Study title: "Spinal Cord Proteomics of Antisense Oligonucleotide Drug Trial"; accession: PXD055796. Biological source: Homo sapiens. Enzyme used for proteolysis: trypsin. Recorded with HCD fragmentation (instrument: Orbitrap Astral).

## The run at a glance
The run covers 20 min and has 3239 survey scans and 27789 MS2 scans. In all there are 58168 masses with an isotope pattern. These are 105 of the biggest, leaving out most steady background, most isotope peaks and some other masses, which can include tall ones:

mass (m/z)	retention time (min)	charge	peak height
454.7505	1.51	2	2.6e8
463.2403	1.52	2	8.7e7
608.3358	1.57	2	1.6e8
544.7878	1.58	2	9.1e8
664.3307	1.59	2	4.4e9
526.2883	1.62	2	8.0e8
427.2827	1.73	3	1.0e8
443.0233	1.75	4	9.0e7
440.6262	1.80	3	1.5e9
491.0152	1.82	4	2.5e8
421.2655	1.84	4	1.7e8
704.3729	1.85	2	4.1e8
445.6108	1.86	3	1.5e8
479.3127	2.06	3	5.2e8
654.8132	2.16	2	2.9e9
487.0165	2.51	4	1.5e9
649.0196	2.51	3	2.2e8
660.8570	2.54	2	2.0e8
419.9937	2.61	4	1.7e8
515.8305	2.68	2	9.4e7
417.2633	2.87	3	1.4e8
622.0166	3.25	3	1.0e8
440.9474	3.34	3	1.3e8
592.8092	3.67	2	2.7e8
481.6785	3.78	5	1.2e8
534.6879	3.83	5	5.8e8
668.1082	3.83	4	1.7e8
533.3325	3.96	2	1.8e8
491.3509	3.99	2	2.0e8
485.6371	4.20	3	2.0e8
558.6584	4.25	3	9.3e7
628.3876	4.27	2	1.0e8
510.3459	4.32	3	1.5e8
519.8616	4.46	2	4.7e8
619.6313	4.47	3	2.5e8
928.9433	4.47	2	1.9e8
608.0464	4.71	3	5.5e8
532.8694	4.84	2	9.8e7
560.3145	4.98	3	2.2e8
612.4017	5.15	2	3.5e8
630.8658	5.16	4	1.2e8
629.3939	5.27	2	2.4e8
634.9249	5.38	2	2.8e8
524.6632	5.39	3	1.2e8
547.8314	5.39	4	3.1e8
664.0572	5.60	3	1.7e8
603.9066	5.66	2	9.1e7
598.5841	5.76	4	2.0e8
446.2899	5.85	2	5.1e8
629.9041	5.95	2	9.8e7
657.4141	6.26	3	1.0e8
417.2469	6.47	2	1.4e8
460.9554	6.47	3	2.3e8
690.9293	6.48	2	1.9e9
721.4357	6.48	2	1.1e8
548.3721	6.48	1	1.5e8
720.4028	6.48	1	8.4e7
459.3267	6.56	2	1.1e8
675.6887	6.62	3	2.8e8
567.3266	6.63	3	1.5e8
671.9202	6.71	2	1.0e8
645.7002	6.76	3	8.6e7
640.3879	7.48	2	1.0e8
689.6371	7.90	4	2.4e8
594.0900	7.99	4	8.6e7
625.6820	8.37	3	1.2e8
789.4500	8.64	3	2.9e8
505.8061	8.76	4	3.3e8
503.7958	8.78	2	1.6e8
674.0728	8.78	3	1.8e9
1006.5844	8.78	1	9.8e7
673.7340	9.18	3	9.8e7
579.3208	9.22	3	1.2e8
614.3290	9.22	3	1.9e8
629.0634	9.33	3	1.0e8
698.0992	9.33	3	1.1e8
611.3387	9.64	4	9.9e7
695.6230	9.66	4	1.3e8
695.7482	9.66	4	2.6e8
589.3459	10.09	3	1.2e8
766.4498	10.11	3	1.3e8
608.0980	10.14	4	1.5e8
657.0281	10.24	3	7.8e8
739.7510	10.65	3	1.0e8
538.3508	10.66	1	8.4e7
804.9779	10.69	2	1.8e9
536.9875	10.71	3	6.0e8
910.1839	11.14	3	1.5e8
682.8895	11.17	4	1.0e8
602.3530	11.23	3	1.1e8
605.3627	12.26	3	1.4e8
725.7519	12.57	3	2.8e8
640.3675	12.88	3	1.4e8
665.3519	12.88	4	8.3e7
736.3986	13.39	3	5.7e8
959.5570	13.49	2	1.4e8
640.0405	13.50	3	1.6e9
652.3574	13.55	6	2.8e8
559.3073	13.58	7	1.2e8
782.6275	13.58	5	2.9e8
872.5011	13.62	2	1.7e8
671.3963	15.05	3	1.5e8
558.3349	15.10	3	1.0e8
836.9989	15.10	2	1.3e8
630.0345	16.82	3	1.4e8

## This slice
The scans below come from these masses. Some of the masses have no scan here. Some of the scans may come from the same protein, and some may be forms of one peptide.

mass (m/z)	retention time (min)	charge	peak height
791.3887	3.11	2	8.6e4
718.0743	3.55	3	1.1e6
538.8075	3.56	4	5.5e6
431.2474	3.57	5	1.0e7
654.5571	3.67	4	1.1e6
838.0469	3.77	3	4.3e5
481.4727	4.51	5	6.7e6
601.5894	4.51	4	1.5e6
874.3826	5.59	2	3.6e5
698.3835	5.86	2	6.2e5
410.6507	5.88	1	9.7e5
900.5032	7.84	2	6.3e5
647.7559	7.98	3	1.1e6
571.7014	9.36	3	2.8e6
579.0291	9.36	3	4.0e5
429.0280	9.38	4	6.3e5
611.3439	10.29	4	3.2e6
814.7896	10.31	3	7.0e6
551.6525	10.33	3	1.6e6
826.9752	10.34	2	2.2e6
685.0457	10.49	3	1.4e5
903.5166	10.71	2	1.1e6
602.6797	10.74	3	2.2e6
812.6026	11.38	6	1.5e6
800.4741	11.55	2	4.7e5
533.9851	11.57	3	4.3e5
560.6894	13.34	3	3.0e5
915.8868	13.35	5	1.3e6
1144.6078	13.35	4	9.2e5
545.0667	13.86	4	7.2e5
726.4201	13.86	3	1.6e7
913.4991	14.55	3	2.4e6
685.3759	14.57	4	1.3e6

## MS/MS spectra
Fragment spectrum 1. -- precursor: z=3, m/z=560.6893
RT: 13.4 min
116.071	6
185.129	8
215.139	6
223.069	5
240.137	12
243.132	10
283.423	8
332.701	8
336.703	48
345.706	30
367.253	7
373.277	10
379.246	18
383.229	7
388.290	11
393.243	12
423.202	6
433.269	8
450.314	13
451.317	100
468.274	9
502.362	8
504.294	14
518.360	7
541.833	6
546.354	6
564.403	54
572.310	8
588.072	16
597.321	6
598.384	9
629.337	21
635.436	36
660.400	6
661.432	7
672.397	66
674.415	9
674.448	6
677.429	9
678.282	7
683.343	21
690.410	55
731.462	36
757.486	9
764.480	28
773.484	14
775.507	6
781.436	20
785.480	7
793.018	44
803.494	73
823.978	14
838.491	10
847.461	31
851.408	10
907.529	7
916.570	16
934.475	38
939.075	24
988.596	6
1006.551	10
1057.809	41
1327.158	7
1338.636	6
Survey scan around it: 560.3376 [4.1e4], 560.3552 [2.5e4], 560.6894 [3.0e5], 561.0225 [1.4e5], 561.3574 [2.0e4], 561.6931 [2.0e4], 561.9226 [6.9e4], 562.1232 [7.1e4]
Peptide: (tmtpro)-QLGSLIEALK(tmtpro)
Estimated confidence: near certain
Protein: E3 ubiquitin-protein ligase TRIM38 (TRIM38, O00635)
Assigned peaks: 433.269: b1+, 451.317: y1+, 518.360: a2+, 546.354: b2+, 564.403: y2+, 635.436: y3+, 672.397: b4-H2O+, 690.410: b4+, 764.480: y4+, 785.480: b5-H2O+, 803.494: b5+, 916.570: b6+

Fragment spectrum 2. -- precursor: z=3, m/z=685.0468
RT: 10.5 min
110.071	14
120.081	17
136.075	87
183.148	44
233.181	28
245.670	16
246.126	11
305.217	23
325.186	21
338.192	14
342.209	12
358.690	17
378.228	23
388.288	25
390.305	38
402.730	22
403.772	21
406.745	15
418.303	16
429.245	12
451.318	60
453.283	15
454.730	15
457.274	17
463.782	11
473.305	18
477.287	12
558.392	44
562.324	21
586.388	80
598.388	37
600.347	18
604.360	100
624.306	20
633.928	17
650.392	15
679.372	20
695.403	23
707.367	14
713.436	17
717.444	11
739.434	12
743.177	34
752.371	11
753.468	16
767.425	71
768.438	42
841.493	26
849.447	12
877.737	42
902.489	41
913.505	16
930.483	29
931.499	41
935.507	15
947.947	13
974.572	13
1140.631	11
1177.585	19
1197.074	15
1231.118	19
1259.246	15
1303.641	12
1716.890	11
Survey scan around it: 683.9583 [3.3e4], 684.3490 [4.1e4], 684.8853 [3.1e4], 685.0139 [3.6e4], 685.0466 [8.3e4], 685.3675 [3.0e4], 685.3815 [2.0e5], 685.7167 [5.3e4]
Peptide: (tmtpro)-LADYYPINSNFK(tmtpro)
Estimated confidence: near certain
Protein: Electrogenic sodium bicarbonate cotransporter 1 (SLC4A4, Q9Y6R1)
Assigned peaks: 120.081: immonium F, 136.075: immonium Y, 325.186: internal-PIN, 390.305: a1+, 418.303: b1+, 451.318: y1+, 562.324: y7++, 598.388: y2+, 604.360: b3+, 679.372: precursor-NH3+++, 695.403: y3-NH3+, 739.434: a4+, 767.425: b4+, 902.489: a5+, 913.505: y5+, 930.483: b5+, 1140.631: b7+

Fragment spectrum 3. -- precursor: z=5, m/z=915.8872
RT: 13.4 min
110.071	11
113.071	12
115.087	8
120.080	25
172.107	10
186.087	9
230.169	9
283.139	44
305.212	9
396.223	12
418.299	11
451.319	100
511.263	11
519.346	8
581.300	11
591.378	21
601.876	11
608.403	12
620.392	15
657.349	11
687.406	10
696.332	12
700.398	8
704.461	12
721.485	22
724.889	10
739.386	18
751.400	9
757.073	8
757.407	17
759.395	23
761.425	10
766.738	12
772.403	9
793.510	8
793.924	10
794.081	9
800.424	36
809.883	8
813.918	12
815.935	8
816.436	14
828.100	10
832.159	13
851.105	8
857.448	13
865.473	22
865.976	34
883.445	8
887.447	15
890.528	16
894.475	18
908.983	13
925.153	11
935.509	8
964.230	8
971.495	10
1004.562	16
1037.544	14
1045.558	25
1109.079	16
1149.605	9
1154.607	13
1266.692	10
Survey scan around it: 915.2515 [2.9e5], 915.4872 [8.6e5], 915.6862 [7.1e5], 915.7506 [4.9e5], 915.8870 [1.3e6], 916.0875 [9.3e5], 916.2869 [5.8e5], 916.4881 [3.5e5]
Peptide: (tmtpro)-LTTPTYGDLNHLVSATM(ox)SGVTTC(cam)LRFPGQLN(deam)ADLRK(tmtpro) as its M+2 isotope
Estimated confidence: long shot
Competing matches: (tmtpro)-LTTPTYGDLNHLVSATM(ox)SGVTTC(cam)LRFPGQ(deam)LNADLRK(tmtpro) as its M+2 isotope, long shot; (tmtpro)-LTTPTYGDLNHLVSATMSGVTTC(cam)LRFP(ox)GQLNADLRK(tmtpro) as its M+3 isotope, long shot
Protein: Tubulin beta-4B chain (TUBB4B, P68371) (or a close relative), if the peptide is right
Assigned peaks, taking the likeliest candidate: 110.071: immonium H, 120.080: immonium F, 283.139: internal-PGQ, 305.212: intact tag, 396.223: internal-PGQL, 418.299: b1+, 451.319: y1+, 519.346: b2+, 620.392: b3+, 700.398: y10-NH3++, 759.395: b11++, 815.935: b12++, 816.436: b12++ iso1, 865.473: b13++, 865.976: b13++ iso1, 908.983: b14++, 935.509: b15-H2O++, 1004.562: y6-NH3+, 1266.692: b9+

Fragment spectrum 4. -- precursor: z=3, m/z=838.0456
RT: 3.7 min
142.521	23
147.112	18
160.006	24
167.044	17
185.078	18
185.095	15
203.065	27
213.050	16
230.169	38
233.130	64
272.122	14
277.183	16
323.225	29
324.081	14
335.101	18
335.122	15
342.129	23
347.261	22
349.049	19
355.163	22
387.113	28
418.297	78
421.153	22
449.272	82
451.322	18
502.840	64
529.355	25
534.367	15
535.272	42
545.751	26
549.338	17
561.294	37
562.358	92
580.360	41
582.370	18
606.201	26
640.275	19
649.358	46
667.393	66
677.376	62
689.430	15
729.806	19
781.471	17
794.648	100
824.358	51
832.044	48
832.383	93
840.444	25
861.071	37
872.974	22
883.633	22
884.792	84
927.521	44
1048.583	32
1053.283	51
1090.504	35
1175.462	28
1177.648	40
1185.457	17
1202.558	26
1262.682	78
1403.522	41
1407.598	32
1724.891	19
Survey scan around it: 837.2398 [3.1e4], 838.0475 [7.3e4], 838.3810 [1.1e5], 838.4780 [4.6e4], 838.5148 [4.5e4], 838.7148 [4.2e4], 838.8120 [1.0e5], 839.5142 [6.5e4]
Peptide: (tmtpro)-GSLDSDNDDSDC(cam)PYSEK(tmtpro)
Estimated confidence: near certain
Protein: Electrogenic sodium bicarbonate cotransporter 1 (SLC4A4, Q9Y6R1)
Assigned peaks: 421.153: internal-C(cam)PY, 449.272: b2+, 451.322: y1+, 534.367: a3+, 535.272: y6-H2O++, 562.358: b3+, 580.360: y2+, 667.393: y3+, 677.376: b4+, 832.044: precursor-H2O+++, 832.383: precursor-NH3+++, 927.521: y5+, 1090.504: b8-H2O+, 1202.558: y7+, 1407.598: b11-H2O+

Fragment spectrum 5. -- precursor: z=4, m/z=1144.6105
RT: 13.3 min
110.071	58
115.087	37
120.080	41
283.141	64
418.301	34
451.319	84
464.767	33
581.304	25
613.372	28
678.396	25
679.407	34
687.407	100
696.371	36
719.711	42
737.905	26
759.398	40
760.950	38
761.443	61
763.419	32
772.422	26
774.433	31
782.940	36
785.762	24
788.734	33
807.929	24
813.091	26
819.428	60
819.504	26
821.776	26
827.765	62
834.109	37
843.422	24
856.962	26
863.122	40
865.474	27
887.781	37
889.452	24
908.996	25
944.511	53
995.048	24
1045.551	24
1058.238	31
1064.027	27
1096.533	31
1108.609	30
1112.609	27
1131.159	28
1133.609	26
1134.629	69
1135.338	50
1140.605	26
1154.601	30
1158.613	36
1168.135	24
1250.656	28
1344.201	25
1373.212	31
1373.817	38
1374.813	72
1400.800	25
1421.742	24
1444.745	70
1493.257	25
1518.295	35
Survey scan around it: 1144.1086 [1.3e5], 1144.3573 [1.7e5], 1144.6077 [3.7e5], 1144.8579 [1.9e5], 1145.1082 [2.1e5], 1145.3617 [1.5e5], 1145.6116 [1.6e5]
Peptide: (tmtpro)-LTTPTYGDLNHLVSATMSGVTTC(cam)LRFP(ox)GQLNADLRK(tmtpro) as its M+3 isotope
Estimated confidence: long shot
Competing matches: (tmtpro)-LTTPTYGDLNHLVSATM(ox)SGVTTC(cam)LRFPGQLNADLRK(tmtpro) as its M+3 isotope, long shot
Same sequence; the site is what is uncertain.
Protein: Tubulin beta-4B chain (TUBB4B, P68371) (or a close relative), if the peptide is right
Assigned peaks, taking the likeliest candidate: 110.071: immonium H, 120.080: immonium F, 418.301: b1+, 451.319: y1+, 759.398: b11++, 856.962: b13-NH3++, 865.474: b13++, 908.996: b14++, 944.511: b15++, 995.048: b16++, 1140.605: y28+++

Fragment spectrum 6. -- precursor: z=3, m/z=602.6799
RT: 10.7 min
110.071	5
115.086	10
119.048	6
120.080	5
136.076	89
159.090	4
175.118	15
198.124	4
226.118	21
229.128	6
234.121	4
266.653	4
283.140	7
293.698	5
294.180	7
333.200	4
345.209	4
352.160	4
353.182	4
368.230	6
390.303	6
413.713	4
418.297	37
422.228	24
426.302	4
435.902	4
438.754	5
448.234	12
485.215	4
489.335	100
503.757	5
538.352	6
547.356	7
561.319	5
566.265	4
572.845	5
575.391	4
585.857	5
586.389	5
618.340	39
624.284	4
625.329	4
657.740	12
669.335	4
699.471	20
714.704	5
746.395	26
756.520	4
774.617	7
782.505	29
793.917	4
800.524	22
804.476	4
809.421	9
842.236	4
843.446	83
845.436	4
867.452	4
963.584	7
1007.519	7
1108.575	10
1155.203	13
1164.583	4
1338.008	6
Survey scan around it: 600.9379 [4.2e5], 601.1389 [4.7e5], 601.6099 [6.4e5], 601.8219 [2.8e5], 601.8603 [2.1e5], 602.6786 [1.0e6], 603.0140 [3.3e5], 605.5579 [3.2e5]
Peptide: (tmtpro)-LAPITYPQGLAMAR
Estimated confidence: near certain
Protein: Ras-related C3 botulinum toxin substrate 3 (RAC3, P60763)
Assigned peaks: 136.076: immonium Y, 175.118: y1+, 198.124: internal-PQ-CO, 226.118: internal-PQ, 229.128: y2-NH3+, 283.140: internal-PQG, 390.303: a1+, 413.713: y8-NH3++, 418.297: b1+, 422.228: y8++, 448.234: y4+, 489.335: b2+, 503.757: y9++, 561.319: y5+, 586.389: b3+, 618.340: y6+, 699.471: b4+, 746.395: y7+, 782.505: b5-H2O+, 800.524: b5+, 843.446: y8+, 963.584: b6+

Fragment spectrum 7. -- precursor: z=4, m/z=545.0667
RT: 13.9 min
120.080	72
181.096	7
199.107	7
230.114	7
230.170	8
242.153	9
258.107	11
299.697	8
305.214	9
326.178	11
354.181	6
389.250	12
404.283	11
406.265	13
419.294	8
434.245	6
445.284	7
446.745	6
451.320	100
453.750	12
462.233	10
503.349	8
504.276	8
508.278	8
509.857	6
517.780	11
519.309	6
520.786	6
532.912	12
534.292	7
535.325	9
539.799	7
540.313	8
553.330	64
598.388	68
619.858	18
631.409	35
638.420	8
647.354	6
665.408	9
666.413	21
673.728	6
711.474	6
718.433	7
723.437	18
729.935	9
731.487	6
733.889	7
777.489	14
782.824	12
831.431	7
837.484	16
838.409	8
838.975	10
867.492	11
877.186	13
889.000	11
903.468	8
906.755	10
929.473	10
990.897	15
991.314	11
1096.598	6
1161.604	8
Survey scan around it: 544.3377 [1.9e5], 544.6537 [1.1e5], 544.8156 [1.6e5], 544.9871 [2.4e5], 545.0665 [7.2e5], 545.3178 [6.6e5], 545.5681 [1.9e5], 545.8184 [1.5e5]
Peptide: (tmtpro)-TFIGNSTAIQELFK(tmtpro)
Estimated confidence: near certain
Protein: Tubulin beta-4B chain (TUBB4B, P68371) (or a close relative)
Assigned peaks: 120.080: immonium F, 230.114: internal-QE-CO, 258.107: internal-QE, 299.697: y2++, 305.214: intact tag, 406.265: b1+, 451.320: y1+, 535.325: b2-H2O+, 553.330: b2+, 598.388: y2+, 638.420: a3+, 666.413: b3+, 711.474: y3+, 723.437: b4+, 837.484: b5+, 1096.598: b8+

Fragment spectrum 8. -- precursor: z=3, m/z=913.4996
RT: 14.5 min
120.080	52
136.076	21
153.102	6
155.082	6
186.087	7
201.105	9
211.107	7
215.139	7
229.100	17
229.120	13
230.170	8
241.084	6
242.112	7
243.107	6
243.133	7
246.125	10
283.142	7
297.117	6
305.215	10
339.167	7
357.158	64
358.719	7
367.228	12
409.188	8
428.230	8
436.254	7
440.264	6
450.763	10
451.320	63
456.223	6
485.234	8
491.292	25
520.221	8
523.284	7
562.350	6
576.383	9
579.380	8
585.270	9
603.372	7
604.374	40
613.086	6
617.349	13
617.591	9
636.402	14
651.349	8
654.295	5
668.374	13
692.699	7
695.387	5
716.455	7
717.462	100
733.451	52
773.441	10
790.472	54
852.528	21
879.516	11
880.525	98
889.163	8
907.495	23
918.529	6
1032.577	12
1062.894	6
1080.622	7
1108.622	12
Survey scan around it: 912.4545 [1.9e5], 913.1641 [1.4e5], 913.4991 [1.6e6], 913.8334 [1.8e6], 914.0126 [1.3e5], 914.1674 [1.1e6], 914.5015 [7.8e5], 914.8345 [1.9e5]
Peptide: (tmtpro)-WLLYPMQVELEGGQGPGQK(tmtpro)
Estimated confidence: near certain
Protein: Integrin alpha-7 (ITGA7, Q13683)
Assigned peaks: 136.076: immonium Y, 155.082: internal-GP, 186.087: internal-GQ, 201.105: internal-PM-CO, 211.107: internal-VE-H2O, 215.139: internal-EL-CO, 229.100: internal-PM, 229.120: internal-VE, 243.107: internal-GGQ, 243.133: internal-EL, 283.142: internal-QGP, 305.215: intact tag, 357.158: internal-PMQ, 358.719: y4-NH3++, 367.228: y4++, 451.320: y1+, 491.292: b1+, 520.221: internal-YPMQ, 562.350: y2-NH3+, 576.383: a2+, 579.380: y2+, 585.270: internal-PMQVE, 604.374: b2+, 636.402: y3+, 717.462: b3+, 733.451: y4+, 773.441: y5-NH3+, 790.472: y5+, 852.528: a4+, 880.525: b4+, 907.495: precursor-H2O+++, 918.529: y6+, 1032.577: y8+, 1080.622: a6+, 1108.622: b6+

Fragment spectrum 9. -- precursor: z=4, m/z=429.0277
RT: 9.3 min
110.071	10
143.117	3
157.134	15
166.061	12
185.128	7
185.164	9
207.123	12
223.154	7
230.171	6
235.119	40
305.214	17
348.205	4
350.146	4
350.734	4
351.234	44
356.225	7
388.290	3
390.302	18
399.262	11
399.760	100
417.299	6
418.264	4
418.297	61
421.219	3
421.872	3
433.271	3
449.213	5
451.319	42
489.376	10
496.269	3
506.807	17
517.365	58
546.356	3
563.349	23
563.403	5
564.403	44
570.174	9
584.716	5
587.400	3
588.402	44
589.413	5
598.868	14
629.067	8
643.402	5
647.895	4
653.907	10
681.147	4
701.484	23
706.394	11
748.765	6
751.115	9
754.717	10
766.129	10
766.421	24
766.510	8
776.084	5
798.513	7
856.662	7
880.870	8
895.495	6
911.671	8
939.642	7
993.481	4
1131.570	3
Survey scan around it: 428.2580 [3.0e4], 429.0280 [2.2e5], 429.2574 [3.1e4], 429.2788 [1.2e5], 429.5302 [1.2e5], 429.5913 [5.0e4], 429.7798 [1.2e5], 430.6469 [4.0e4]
Peptide: (tmtpro)-LVAIVDPHIK(tmtpro)
Estimated confidence: near certain
Protein: Neutral alpha-glucosidase AB (GANAB, Q14697)
Assigned peaks: 110.071: immonium H, 157.134: internal-AI-CO, 185.128: internal-AI, 207.123: internal-PH-CO, 235.119: internal-PH, 305.214: intact tag, 348.205: internal-PHI, 350.146: internal-DPH, 351.234: y3++, 390.302: a1+, 399.760: y4++, 418.297: b1+, 449.213: internal-VDPH, 451.319: y1+, 506.807: y6++, 517.365: b2+, 563.349: y7++, 564.403: y2+, 588.402: b3+, 598.868: y8++, 701.484: b4+, 798.513: y4+

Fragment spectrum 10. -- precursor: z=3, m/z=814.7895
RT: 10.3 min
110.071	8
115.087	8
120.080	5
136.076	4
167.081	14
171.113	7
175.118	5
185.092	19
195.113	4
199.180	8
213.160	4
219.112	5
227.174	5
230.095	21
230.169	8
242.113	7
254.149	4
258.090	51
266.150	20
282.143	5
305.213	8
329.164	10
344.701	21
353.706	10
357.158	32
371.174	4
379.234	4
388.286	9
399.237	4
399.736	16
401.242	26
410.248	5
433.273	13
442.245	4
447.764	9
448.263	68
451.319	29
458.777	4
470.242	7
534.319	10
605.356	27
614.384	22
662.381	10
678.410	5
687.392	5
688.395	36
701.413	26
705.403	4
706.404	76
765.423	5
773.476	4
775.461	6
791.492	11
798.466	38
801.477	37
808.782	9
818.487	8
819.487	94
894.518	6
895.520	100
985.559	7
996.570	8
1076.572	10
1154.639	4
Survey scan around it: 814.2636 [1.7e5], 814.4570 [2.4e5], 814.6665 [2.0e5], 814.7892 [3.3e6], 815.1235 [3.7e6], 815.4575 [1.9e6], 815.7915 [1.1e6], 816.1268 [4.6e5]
Peptide: (tmtpro)-GATATLPC(cam)VLGTTPPSYK(tmtpro)
Estimated confidence: near certain
Protein: Hyaluronan and proteoglycan link protein 2 (HAPLN2, Q9GZV7)
Assigned peaks: 136.076: immonium Y, 167.081: internal-PS-H2O, 171.113: internal-LG, 185.092: internal-PS, 195.113: internal-PP, 213.160: internal-VL, 230.095: internal-PC(cam)-CO, 258.090: internal-PC(cam), 282.143: internal-PPS, 305.213: intact tag, 357.158: internal-PC(cam)V, 371.174: internal-LPC(cam), 399.736: y4++, 433.273: b2+, 448.263: y5++, 451.319: y1+, 470.242: internal-LPC(cam)V, 534.319: b3+, 605.356: b4+, 614.384: y2+, 678.410: a5+, 688.395: b5-H2O+, 701.413: y3+, 706.404: b5+, 791.492: a6+, 798.466: y4+, 801.477: b6-H2O+, 808.782: precursor-H2O+++, 819.487: b6+, 895.520: y5+, 996.570: y6+, 1076.572: b8+, 1154.639: y8+

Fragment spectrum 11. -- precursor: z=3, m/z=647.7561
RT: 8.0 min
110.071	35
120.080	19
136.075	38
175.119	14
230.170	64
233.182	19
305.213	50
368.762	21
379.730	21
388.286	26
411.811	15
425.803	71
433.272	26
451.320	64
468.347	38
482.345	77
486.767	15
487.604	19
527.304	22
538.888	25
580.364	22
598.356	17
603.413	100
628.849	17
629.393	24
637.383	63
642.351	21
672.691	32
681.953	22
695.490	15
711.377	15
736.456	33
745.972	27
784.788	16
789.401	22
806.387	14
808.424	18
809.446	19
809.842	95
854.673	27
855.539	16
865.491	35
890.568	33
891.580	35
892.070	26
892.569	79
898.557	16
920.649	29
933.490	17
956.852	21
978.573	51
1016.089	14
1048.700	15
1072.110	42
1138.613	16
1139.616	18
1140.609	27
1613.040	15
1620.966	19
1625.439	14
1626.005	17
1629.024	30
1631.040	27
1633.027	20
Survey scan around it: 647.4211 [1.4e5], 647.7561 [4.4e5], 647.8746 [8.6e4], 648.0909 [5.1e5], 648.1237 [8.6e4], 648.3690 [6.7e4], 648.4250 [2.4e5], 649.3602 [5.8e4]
Peptide: (tmtpro)-K(tmtpro)LILEVGEK(tmtpro)
Estimated confidence: near certain
Protein: E3 ubiquitin-protein ligase TRIM4 (TRIM4, Q9C037)
Assigned peaks: 305.213: intact tag, 425.803: b2++, 451.320: y1+, 482.345: b3++, 538.888: b4++, 580.364: y2+, 603.413: b5++, 637.383: y3+, 736.456: y4+, 745.972: b8++, 865.491: y5+, 978.573: y6+

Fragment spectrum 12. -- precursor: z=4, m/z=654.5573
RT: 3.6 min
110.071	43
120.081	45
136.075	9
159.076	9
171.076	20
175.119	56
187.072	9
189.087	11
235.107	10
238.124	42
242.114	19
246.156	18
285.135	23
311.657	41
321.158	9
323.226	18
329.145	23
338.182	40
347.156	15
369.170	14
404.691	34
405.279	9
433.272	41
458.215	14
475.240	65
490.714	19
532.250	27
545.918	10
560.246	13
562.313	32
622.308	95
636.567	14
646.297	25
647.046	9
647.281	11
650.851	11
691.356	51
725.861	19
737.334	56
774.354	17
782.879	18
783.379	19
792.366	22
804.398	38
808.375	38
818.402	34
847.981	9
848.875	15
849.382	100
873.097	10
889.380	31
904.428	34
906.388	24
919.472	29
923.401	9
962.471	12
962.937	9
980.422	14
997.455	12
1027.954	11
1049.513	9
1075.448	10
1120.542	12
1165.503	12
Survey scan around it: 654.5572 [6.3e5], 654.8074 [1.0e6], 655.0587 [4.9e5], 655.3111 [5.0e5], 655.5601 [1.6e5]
Peptide: (tmtpro)-QEEIDYRPDGGAGDADFHYR
Estimated confidence: near certain
Protein: Chloride channel CLIC-like protein 1 (CLCC1, Q96S66)
Assigned peaks: 110.071: immonium H, 120.081: immonium F, 136.075: immonium Y, 159.076: internal-DA-CO, 175.119: y1+, 187.072: internal-DA, 238.124: y3++, 285.135: internal-FH, 311.657: y4++, 321.158: y2-NH3+, 338.182: y2+, 369.170: y5++, 404.691: y6++, 405.279: a1+, 433.272: b1+, 458.215: y3-NH3+, 475.240: y3+, 490.714: y8++, 532.250: internal-DYRP, 562.313: b2+, 622.308: y4+, 691.356: b3+, 725.861: b9++, 737.334: y5+, 782.879: b11++, 783.379: b11++ iso1, 808.375: y6+, 818.402: b12++, 848.875: y15++, 904.428: b14++, 906.388: y16++, 919.472: b5+, 923.401: y7+, 962.937: y17++, 980.422: y8+, 997.455: b16++, 1165.503: y11+

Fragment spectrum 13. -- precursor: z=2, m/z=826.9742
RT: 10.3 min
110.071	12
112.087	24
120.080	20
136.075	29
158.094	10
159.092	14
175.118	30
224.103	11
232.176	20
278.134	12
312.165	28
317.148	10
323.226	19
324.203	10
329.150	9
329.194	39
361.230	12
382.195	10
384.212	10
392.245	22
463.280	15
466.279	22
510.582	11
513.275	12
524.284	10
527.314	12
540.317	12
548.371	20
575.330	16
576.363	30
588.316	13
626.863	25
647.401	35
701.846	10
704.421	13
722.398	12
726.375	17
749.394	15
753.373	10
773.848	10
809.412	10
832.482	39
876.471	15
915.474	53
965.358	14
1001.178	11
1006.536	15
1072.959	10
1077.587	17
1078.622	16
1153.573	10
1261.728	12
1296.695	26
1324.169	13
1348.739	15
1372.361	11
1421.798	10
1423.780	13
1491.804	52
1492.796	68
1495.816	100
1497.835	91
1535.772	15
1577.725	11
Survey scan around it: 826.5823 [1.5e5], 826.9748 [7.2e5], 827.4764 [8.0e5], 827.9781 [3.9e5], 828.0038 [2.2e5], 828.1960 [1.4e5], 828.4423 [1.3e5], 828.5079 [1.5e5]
Peptide: (tmtpro)-SALAGQVFFVPGR
Estimated confidence: near certain
Protein: Hyaluronan and proteoglycan link protein 2 (HAPLN2, Q9GZV7)
Assigned peaks: 112.087: immonium R-NH3, 120.080: immonium F, 158.094: y1-NH3+, 175.118: y1+, 312.165: y3-NH3+, 329.194: y3+, 392.245: b1+, 463.280: b2+, 548.371: a3+, 575.330: y5+, 576.363: b3+, 647.401: b4+, 704.421: b5+, 722.398: y6+, 832.482: b6+, 1006.536: y9+, 1077.587: y10+, 1078.622: b8+, 1261.728: y12+, 1421.798: b11+

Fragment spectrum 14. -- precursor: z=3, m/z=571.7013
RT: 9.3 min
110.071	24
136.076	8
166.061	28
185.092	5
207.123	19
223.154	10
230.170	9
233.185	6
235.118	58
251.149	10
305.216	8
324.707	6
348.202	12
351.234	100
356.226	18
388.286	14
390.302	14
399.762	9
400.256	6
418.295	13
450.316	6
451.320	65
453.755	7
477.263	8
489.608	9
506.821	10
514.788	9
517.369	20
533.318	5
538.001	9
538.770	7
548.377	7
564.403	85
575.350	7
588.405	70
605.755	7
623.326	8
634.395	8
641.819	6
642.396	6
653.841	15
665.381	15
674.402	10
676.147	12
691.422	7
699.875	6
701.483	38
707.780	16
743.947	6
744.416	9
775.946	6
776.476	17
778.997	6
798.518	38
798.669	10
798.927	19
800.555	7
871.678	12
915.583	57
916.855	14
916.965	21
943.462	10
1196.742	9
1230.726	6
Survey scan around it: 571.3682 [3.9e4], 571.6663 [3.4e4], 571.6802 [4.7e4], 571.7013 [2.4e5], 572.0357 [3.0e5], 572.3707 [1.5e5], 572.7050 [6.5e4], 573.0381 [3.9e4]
Same neutral mass as scan 9, at another charge and at about the same time. The peaks in common include scan 9's b2+, b3+, b4+, y1+, y2+, y3++, y4+ and y4++.
Peptide: (tmtpro)-LVAIVDPHIK(tmtpro)
Estimated confidence: near certain
Protein: Neutral alpha-glucosidase AB (GANAB, Q14697)
Assigned peaks: 110.071: immonium H, 207.123: internal-PH-CO, 223.154: internal-HI-CO, 235.118: internal-PH, 251.149: internal-HI, 305.216: intact tag, 348.202: internal-PHI, 351.234: y3++, 390.302: a1+, 399.762: y4++, 418.295: b1+, 451.320: y1+, 517.369: b2+, 564.403: y2+, 575.350: b8++, 588.405: b3+, 701.483: b4+, 798.518: y4+, 800.555: b5+, 915.583: b6+, 1196.742: y8+

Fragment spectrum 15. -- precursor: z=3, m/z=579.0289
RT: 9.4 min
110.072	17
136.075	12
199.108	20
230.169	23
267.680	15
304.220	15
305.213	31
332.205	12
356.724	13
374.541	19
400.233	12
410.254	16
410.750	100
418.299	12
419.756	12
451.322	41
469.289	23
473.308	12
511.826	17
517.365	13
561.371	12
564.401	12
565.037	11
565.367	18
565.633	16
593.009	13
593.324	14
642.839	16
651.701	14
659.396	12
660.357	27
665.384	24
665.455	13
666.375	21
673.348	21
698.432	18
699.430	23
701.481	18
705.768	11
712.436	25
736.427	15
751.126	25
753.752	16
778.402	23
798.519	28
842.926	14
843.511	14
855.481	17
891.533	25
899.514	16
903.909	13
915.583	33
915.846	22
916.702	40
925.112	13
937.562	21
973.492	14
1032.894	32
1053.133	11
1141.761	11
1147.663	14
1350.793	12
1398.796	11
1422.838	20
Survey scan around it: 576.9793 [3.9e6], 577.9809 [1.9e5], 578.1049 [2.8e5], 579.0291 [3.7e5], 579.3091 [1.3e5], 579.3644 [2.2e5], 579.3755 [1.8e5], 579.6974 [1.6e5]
Relative to scan 14, this peptide measures about 21.98 Da heavier. The peaks in common include scan 14's b1+, b2+, b4+, y1+, y2+ and y4+. Shifted by that mass: that scan's b6+ to 937.562.
Peptide: (tmtpro)-LVAIVDPHIK(tmtpro) + a sodium ion in place of a proton (+21.982 Da) (site open)
Estimated confidence: very likely
Protein: Neutral alpha-glucosidase AB (GANAB, Q14697)
Assigned peaks: 110.072: immonium H, 305.213: intact tag, 418.299: b1+, 451.322: y1+, 517.365: b2+, 564.401: y2+, 659.396: y9++, 701.481: b4+, 798.519: y4+, 937.562: b6+, 1147.663: y7+

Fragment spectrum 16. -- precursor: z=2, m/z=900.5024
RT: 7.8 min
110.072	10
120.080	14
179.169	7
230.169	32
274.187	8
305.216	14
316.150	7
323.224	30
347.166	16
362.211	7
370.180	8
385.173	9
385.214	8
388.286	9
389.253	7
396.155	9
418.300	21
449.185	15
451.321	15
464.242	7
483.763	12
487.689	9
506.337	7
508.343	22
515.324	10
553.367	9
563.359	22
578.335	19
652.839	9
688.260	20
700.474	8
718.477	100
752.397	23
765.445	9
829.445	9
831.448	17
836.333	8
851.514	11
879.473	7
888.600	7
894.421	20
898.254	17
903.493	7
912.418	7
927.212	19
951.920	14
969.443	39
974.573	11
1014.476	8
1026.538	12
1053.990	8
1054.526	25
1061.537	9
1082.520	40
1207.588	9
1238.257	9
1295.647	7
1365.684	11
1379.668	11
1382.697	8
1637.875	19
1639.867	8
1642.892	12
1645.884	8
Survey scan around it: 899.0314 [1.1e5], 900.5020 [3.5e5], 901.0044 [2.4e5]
Peptide: (tmtpro)-LC(cam)SSC(cam)GLPLGK(tmtpro)
Estimated confidence: near certain
Protein: Isoform 3 of LIM and calponin homology domains-containing protein 1 (LIMCH1, Q9UPQ0-3) (or a close relative)
Assigned peaks: 305.216: intact tag, 418.300: b1+, 451.321: y1+, 508.343: y2+, 578.335: b2+, 700.474: y4-H2O+, 718.477: y4+, 752.397: b4+, 888.600: y6+, 894.421: b5-H2O+, 912.418: b5+, 969.443: b6+, 1082.520: b7+, 1365.684: y10-NH3+, 1382.697: y10+

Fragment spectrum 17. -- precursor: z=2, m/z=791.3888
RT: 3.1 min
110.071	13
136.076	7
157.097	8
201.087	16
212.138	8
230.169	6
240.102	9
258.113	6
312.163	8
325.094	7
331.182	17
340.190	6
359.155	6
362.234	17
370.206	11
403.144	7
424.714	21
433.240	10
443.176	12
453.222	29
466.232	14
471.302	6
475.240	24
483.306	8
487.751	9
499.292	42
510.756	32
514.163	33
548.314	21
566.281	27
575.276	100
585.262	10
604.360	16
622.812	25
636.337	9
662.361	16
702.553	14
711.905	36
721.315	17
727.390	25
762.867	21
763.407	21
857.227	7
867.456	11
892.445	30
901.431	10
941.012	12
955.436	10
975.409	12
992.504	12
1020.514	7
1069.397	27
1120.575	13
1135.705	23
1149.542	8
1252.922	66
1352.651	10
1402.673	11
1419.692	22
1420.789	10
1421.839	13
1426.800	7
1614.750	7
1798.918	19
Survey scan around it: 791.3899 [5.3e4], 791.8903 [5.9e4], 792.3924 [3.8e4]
Peptide: (tmtpro)-GHYTEGAELVDS
Estimated confidence: near certain
Protein: Tubulin beta-4B chain (TUBB4B, P68371) (or a close relative)
Assigned peaks: 110.071: immonium H, 136.076: immonium Y, 359.155: internal-TEGA, 362.234: b1+, 466.232: b6-H2O++, 471.302: a2+, 475.240: b6++, 499.292: b2+, 510.756: b7++, 566.281: b8-H2O++, 575.276: b8++, 622.812: b9-H2O++, 662.361: b3+, 763.407: b4+, 892.445: b5+, 992.504: a7+, 1020.514: b7+, 1149.542: b8+

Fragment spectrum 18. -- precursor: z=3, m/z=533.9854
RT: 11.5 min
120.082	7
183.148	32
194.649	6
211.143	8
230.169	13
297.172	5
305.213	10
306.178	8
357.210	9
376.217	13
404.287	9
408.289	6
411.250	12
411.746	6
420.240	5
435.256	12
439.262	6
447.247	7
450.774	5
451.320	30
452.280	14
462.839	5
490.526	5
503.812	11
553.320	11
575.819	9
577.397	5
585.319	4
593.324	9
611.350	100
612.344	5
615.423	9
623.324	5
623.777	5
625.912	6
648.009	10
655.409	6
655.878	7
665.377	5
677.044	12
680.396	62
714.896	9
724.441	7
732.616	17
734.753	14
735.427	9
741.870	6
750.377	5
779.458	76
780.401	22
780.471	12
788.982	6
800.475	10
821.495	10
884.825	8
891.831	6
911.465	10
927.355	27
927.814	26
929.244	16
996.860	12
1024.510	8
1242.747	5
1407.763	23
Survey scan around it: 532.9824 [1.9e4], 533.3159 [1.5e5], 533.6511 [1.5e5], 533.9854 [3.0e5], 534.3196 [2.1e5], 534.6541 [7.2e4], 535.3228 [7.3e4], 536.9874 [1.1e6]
Peptide: (tmtpro)-FLDVPLC(cam)K(tmtpro)
Estimated confidence: near certain
Protein: Folate receptor beta (FOLR2, P14207)
Assigned peaks: 120.082: immonium F, 305.213: intact tag, 306.178: y2++, 411.250: y4++, 451.320: y1+, 452.280: b1+, 611.350: y2+, 680.396: b3+, 724.441: y3+, 779.458: b4+, 800.475: precursor++, 821.495: y4+

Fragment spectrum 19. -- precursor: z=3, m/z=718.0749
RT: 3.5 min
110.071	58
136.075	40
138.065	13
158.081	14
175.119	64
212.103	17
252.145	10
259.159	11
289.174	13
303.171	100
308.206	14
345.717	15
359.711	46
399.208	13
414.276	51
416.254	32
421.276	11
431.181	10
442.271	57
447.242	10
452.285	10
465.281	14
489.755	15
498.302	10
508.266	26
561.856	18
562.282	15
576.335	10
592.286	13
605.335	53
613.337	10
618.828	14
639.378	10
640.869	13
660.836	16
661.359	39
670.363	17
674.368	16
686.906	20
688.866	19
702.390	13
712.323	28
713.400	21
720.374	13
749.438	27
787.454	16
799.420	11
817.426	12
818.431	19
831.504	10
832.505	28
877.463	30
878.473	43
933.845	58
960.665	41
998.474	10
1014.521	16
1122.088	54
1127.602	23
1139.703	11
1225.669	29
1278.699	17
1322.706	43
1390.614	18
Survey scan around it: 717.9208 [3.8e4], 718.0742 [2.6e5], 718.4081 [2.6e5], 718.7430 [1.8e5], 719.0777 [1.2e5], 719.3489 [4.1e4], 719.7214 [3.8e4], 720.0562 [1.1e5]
Peptide: (tmtpro)-HYLLPPIHEVIHSHR
Estimated confidence: near certain
Protein: Hyaluronan and proteoglycan link protein 2 (HAPLN2, Q9GZV7)
Assigned peaks: 110.071: immonium H, 136.075: immonium Y, 175.119: y1+, 303.171: b2++, 359.711: b3++, 399.208: y3+, 414.276: a1+, 416.254: b4++, 442.271: b1+, 605.335: b2+, 661.359: y11++, 831.504: b4+, 877.463: y7+, 1014.521: y8+, 1127.602: y9+

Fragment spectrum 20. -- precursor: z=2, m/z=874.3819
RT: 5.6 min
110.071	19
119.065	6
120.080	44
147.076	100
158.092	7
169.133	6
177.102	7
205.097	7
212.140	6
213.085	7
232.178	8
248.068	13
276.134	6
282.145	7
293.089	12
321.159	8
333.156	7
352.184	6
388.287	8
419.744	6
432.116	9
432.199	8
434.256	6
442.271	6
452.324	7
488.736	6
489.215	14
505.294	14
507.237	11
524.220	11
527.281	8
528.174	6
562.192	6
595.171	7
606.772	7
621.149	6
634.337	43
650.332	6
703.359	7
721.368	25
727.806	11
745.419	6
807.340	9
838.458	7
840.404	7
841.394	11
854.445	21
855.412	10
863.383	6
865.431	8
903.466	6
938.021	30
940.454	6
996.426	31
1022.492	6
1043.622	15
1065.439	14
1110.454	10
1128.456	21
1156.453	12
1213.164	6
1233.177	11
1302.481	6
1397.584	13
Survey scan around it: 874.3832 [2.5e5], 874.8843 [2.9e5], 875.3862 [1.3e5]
Peptide: (tmtpro)-EAESC(cam)DC(cam)LQGFQ
Estimated confidence: near certain
Protein: Tubulin beta-4B chain (TUBB4B, P68371) (or a close relative)
Assigned peaks: 120.080: immonium F, 147.076: y1+, 276.134: y2-H2O+, 333.156: y3-H2O+, 434.256: b1+, 505.294: b2+, 634.337: b3+, 703.359: b4-H2O+, 721.368: b4+, 863.383: b5-H2O+, 996.426: b6+, 1128.456: a7+, 1156.453: b7+

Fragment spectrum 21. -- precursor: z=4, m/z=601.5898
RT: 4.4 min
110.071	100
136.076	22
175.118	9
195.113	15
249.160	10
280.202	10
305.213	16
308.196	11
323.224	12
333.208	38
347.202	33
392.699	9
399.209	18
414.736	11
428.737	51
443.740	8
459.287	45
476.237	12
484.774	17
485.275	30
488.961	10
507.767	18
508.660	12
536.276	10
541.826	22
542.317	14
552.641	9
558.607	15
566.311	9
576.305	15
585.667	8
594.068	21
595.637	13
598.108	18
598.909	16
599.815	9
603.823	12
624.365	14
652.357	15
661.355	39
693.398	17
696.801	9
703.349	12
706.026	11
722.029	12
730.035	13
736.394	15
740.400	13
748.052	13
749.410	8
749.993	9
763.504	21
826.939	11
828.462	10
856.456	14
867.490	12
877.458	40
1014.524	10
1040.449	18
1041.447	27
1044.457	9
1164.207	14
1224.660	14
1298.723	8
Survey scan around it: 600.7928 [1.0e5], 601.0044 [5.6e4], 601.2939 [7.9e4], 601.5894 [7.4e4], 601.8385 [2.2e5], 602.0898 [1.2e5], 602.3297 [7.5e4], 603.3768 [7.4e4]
Against scan 19, the neutral mass is about 251.13 Da heavier. Recurring here: that scan's y1+, y3+, y7+, y8+ and y11++. Moved by the same mass, divided by the ion's charge: scan 19's b1+ to 693.398 (b4+ here), b2+ to 856.456 (b5+ here), b2++ to 428.737 (b5++ here), b3++ to 485.275 (b6++ here), b4++ to 541.826 (b7++ here).
Peptide: (tmtpro)-PGPHYLLPPIHEVIHSHR
Estimated confidence: near certain
Protein: Hyaluronan and proteoglycan link protein 2 (HAPLN2, Q9GZV7)
Assigned peaks: 110.071: immonium H, 136.076: immonium Y, 175.118: y1+, 195.113: internal-PP, 305.213: intact tag, 308.196: internal-LPP, 347.202: b4++, 399.209: y3+, 428.737: b5++, 459.287: b2+, 485.275: b6++, 507.767: y8++, 536.276: y4+, 541.826: b7++, 552.641: b12+++, 585.667: b13+++, 603.823: y10-H2O++, 652.357: y11-H2O++, 661.355: y11++, 693.398: b4+, 828.462: b12++, 856.456: b5+, 877.458: y7+, 1014.524: y8+, 1224.660: y10+

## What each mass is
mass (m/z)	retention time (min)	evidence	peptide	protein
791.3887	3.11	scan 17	(tmtpro)-GHYTEGAELVDS	TUBB4B (or a close relative)
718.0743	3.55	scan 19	(tmtpro)-HYLLPPIHEVIHSHR	HAPLN2
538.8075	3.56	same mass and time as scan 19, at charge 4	(tmtpro)-HYLLPPIHEVIHSHR	HAPLN2
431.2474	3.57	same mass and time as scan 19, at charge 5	(tmtpro)-HYLLPPIHEVIHSHR	HAPLN2
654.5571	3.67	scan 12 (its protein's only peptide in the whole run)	(tmtpro)-QEEIDYRPDGGAGDADFHYR	CLCC1 (rests on one peptide)
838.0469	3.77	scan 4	(tmtpro)-GSLDSDNDDSDC(cam)PYSEK(tmtpro)	SLC4A4
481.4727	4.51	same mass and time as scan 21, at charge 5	(tmtpro)-PGPHYLLPPIHEVIHSHR	HAPLN2
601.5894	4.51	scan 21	(tmtpro)-PGPHYLLPPIHEVIHSHR	HAPLN2
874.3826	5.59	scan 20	(tmtpro)-EAESC(cam)DC(cam)LQGFQ	TUBB4B (or a close relative)
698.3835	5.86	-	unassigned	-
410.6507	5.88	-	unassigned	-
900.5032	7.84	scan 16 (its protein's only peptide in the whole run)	(tmtpro)-LC(cam)SSC(cam)GLPLGK(tmtpro)	LIMCH1 (or a close relative) (rests on one peptide)
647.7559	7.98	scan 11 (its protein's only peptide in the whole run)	(tmtpro)-K(tmtpro)LILEVGEK(tmtpro)	TRIM4 (rests on one peptide)
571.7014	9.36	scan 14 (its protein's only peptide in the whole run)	(tmtpro)-LVAIVDPHIK(tmtpro)	GANAB (rests on one peptide)
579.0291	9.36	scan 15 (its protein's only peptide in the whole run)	(tmtpro)-LVAIVDPHIK(tmtpro) with a sodium ion in place of a proton (+21.982 Da) (unlocalised)	GANAB (rests on one peptide)
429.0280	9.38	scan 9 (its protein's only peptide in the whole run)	(tmtpro)-LVAIVDPHIK(tmtpro)	GANAB (rests on one peptide)
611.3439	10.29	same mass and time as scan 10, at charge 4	(tmtpro)-GATATLPC(cam)VLGTTPPSYK(tmtpro)	HAPLN2
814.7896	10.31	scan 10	(tmtpro)-GATATLPC(cam)VLGTTPPSYK(tmtpro)	HAPLN2
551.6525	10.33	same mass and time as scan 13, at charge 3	(tmtpro)-SALAGQVFFVPGR	HAPLN2
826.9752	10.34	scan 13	(tmtpro)-SALAGQVFFVPGR	HAPLN2
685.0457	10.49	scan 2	(tmtpro)-LADYYPINSNFK(tmtpro)	SLC4A4
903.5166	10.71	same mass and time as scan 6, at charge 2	(tmtpro)-LAPITYPQGLAMAR	RAC3
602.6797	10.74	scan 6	(tmtpro)-LAPITYPQGLAMAR	RAC3
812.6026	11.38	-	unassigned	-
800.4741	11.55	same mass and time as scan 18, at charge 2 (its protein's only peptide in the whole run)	(tmtpro)-FLDVPLC(cam)K(tmtpro)	FOLR2 (rests on one peptide)
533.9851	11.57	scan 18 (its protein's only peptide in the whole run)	(tmtpro)-FLDVPLC(cam)K(tmtpro)	FOLR2 (rests on one peptide)
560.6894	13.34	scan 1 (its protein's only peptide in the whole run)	(tmtpro)-QLGSLIEALK(tmtpro)	TRIM38 (rests on one peptide)
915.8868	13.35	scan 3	(tmtpro)-LTTPTYGDLNHLVSATM(ox)SGVTTC(cam)LRFPGQLN(deam)ADLRK(tmtpro) as its M+2 isotope (only a guess)	TUBB4B (or a close relative), if the peptide is right
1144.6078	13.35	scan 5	(tmtpro)-LTTPTYGDLNHLVSATMSGVTTC(cam)LRFP(ox)GQLNADLRK(tmtpro) as its M+3 isotope (only a guess)	TUBB4B (or a close relative), if the peptide is right
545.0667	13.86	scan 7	(tmtpro)-TFIGNSTAIQELFK(tmtpro)	TUBB4B (or a close relative)
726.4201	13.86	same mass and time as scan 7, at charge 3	(tmtpro)-TFIGNSTAIQELFK(tmtpro)	TUBB4B (or a close relative)
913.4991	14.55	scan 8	(tmtpro)-WLLYPMQVELEGGQGPGQK(tmtpro)	ITGA7
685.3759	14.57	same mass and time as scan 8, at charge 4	(tmtpro)-WLLYPMQVELEGGQGPGQK(tmtpro)	ITGA7

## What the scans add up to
- Scans 2 and 4: 2 peptides of Electrogenic sodium bicarbonate cotransporter 1 (SLC4A4, Q9Y6R1). These scans cover residues 607-618 and 1025-1041 of its 1079 residues.
- Scans 7, 17 and 20: 3 peptides of Tubulin beta-4B chain (TUBB4B, P68371). These scans cover residues 104-115, 123-134 and 366-379 of its 445 residues. Each could also come from a close relative. Scans 3 and 5 may belong here too.
- Scans 10, 13, 19 and 21: 4 peptides of Hyaluronan and proteoglycan link protein 2 (HAPLN2, Q9GZV7). These scans cover residues 32-67 and 243-255 of its 340 residues.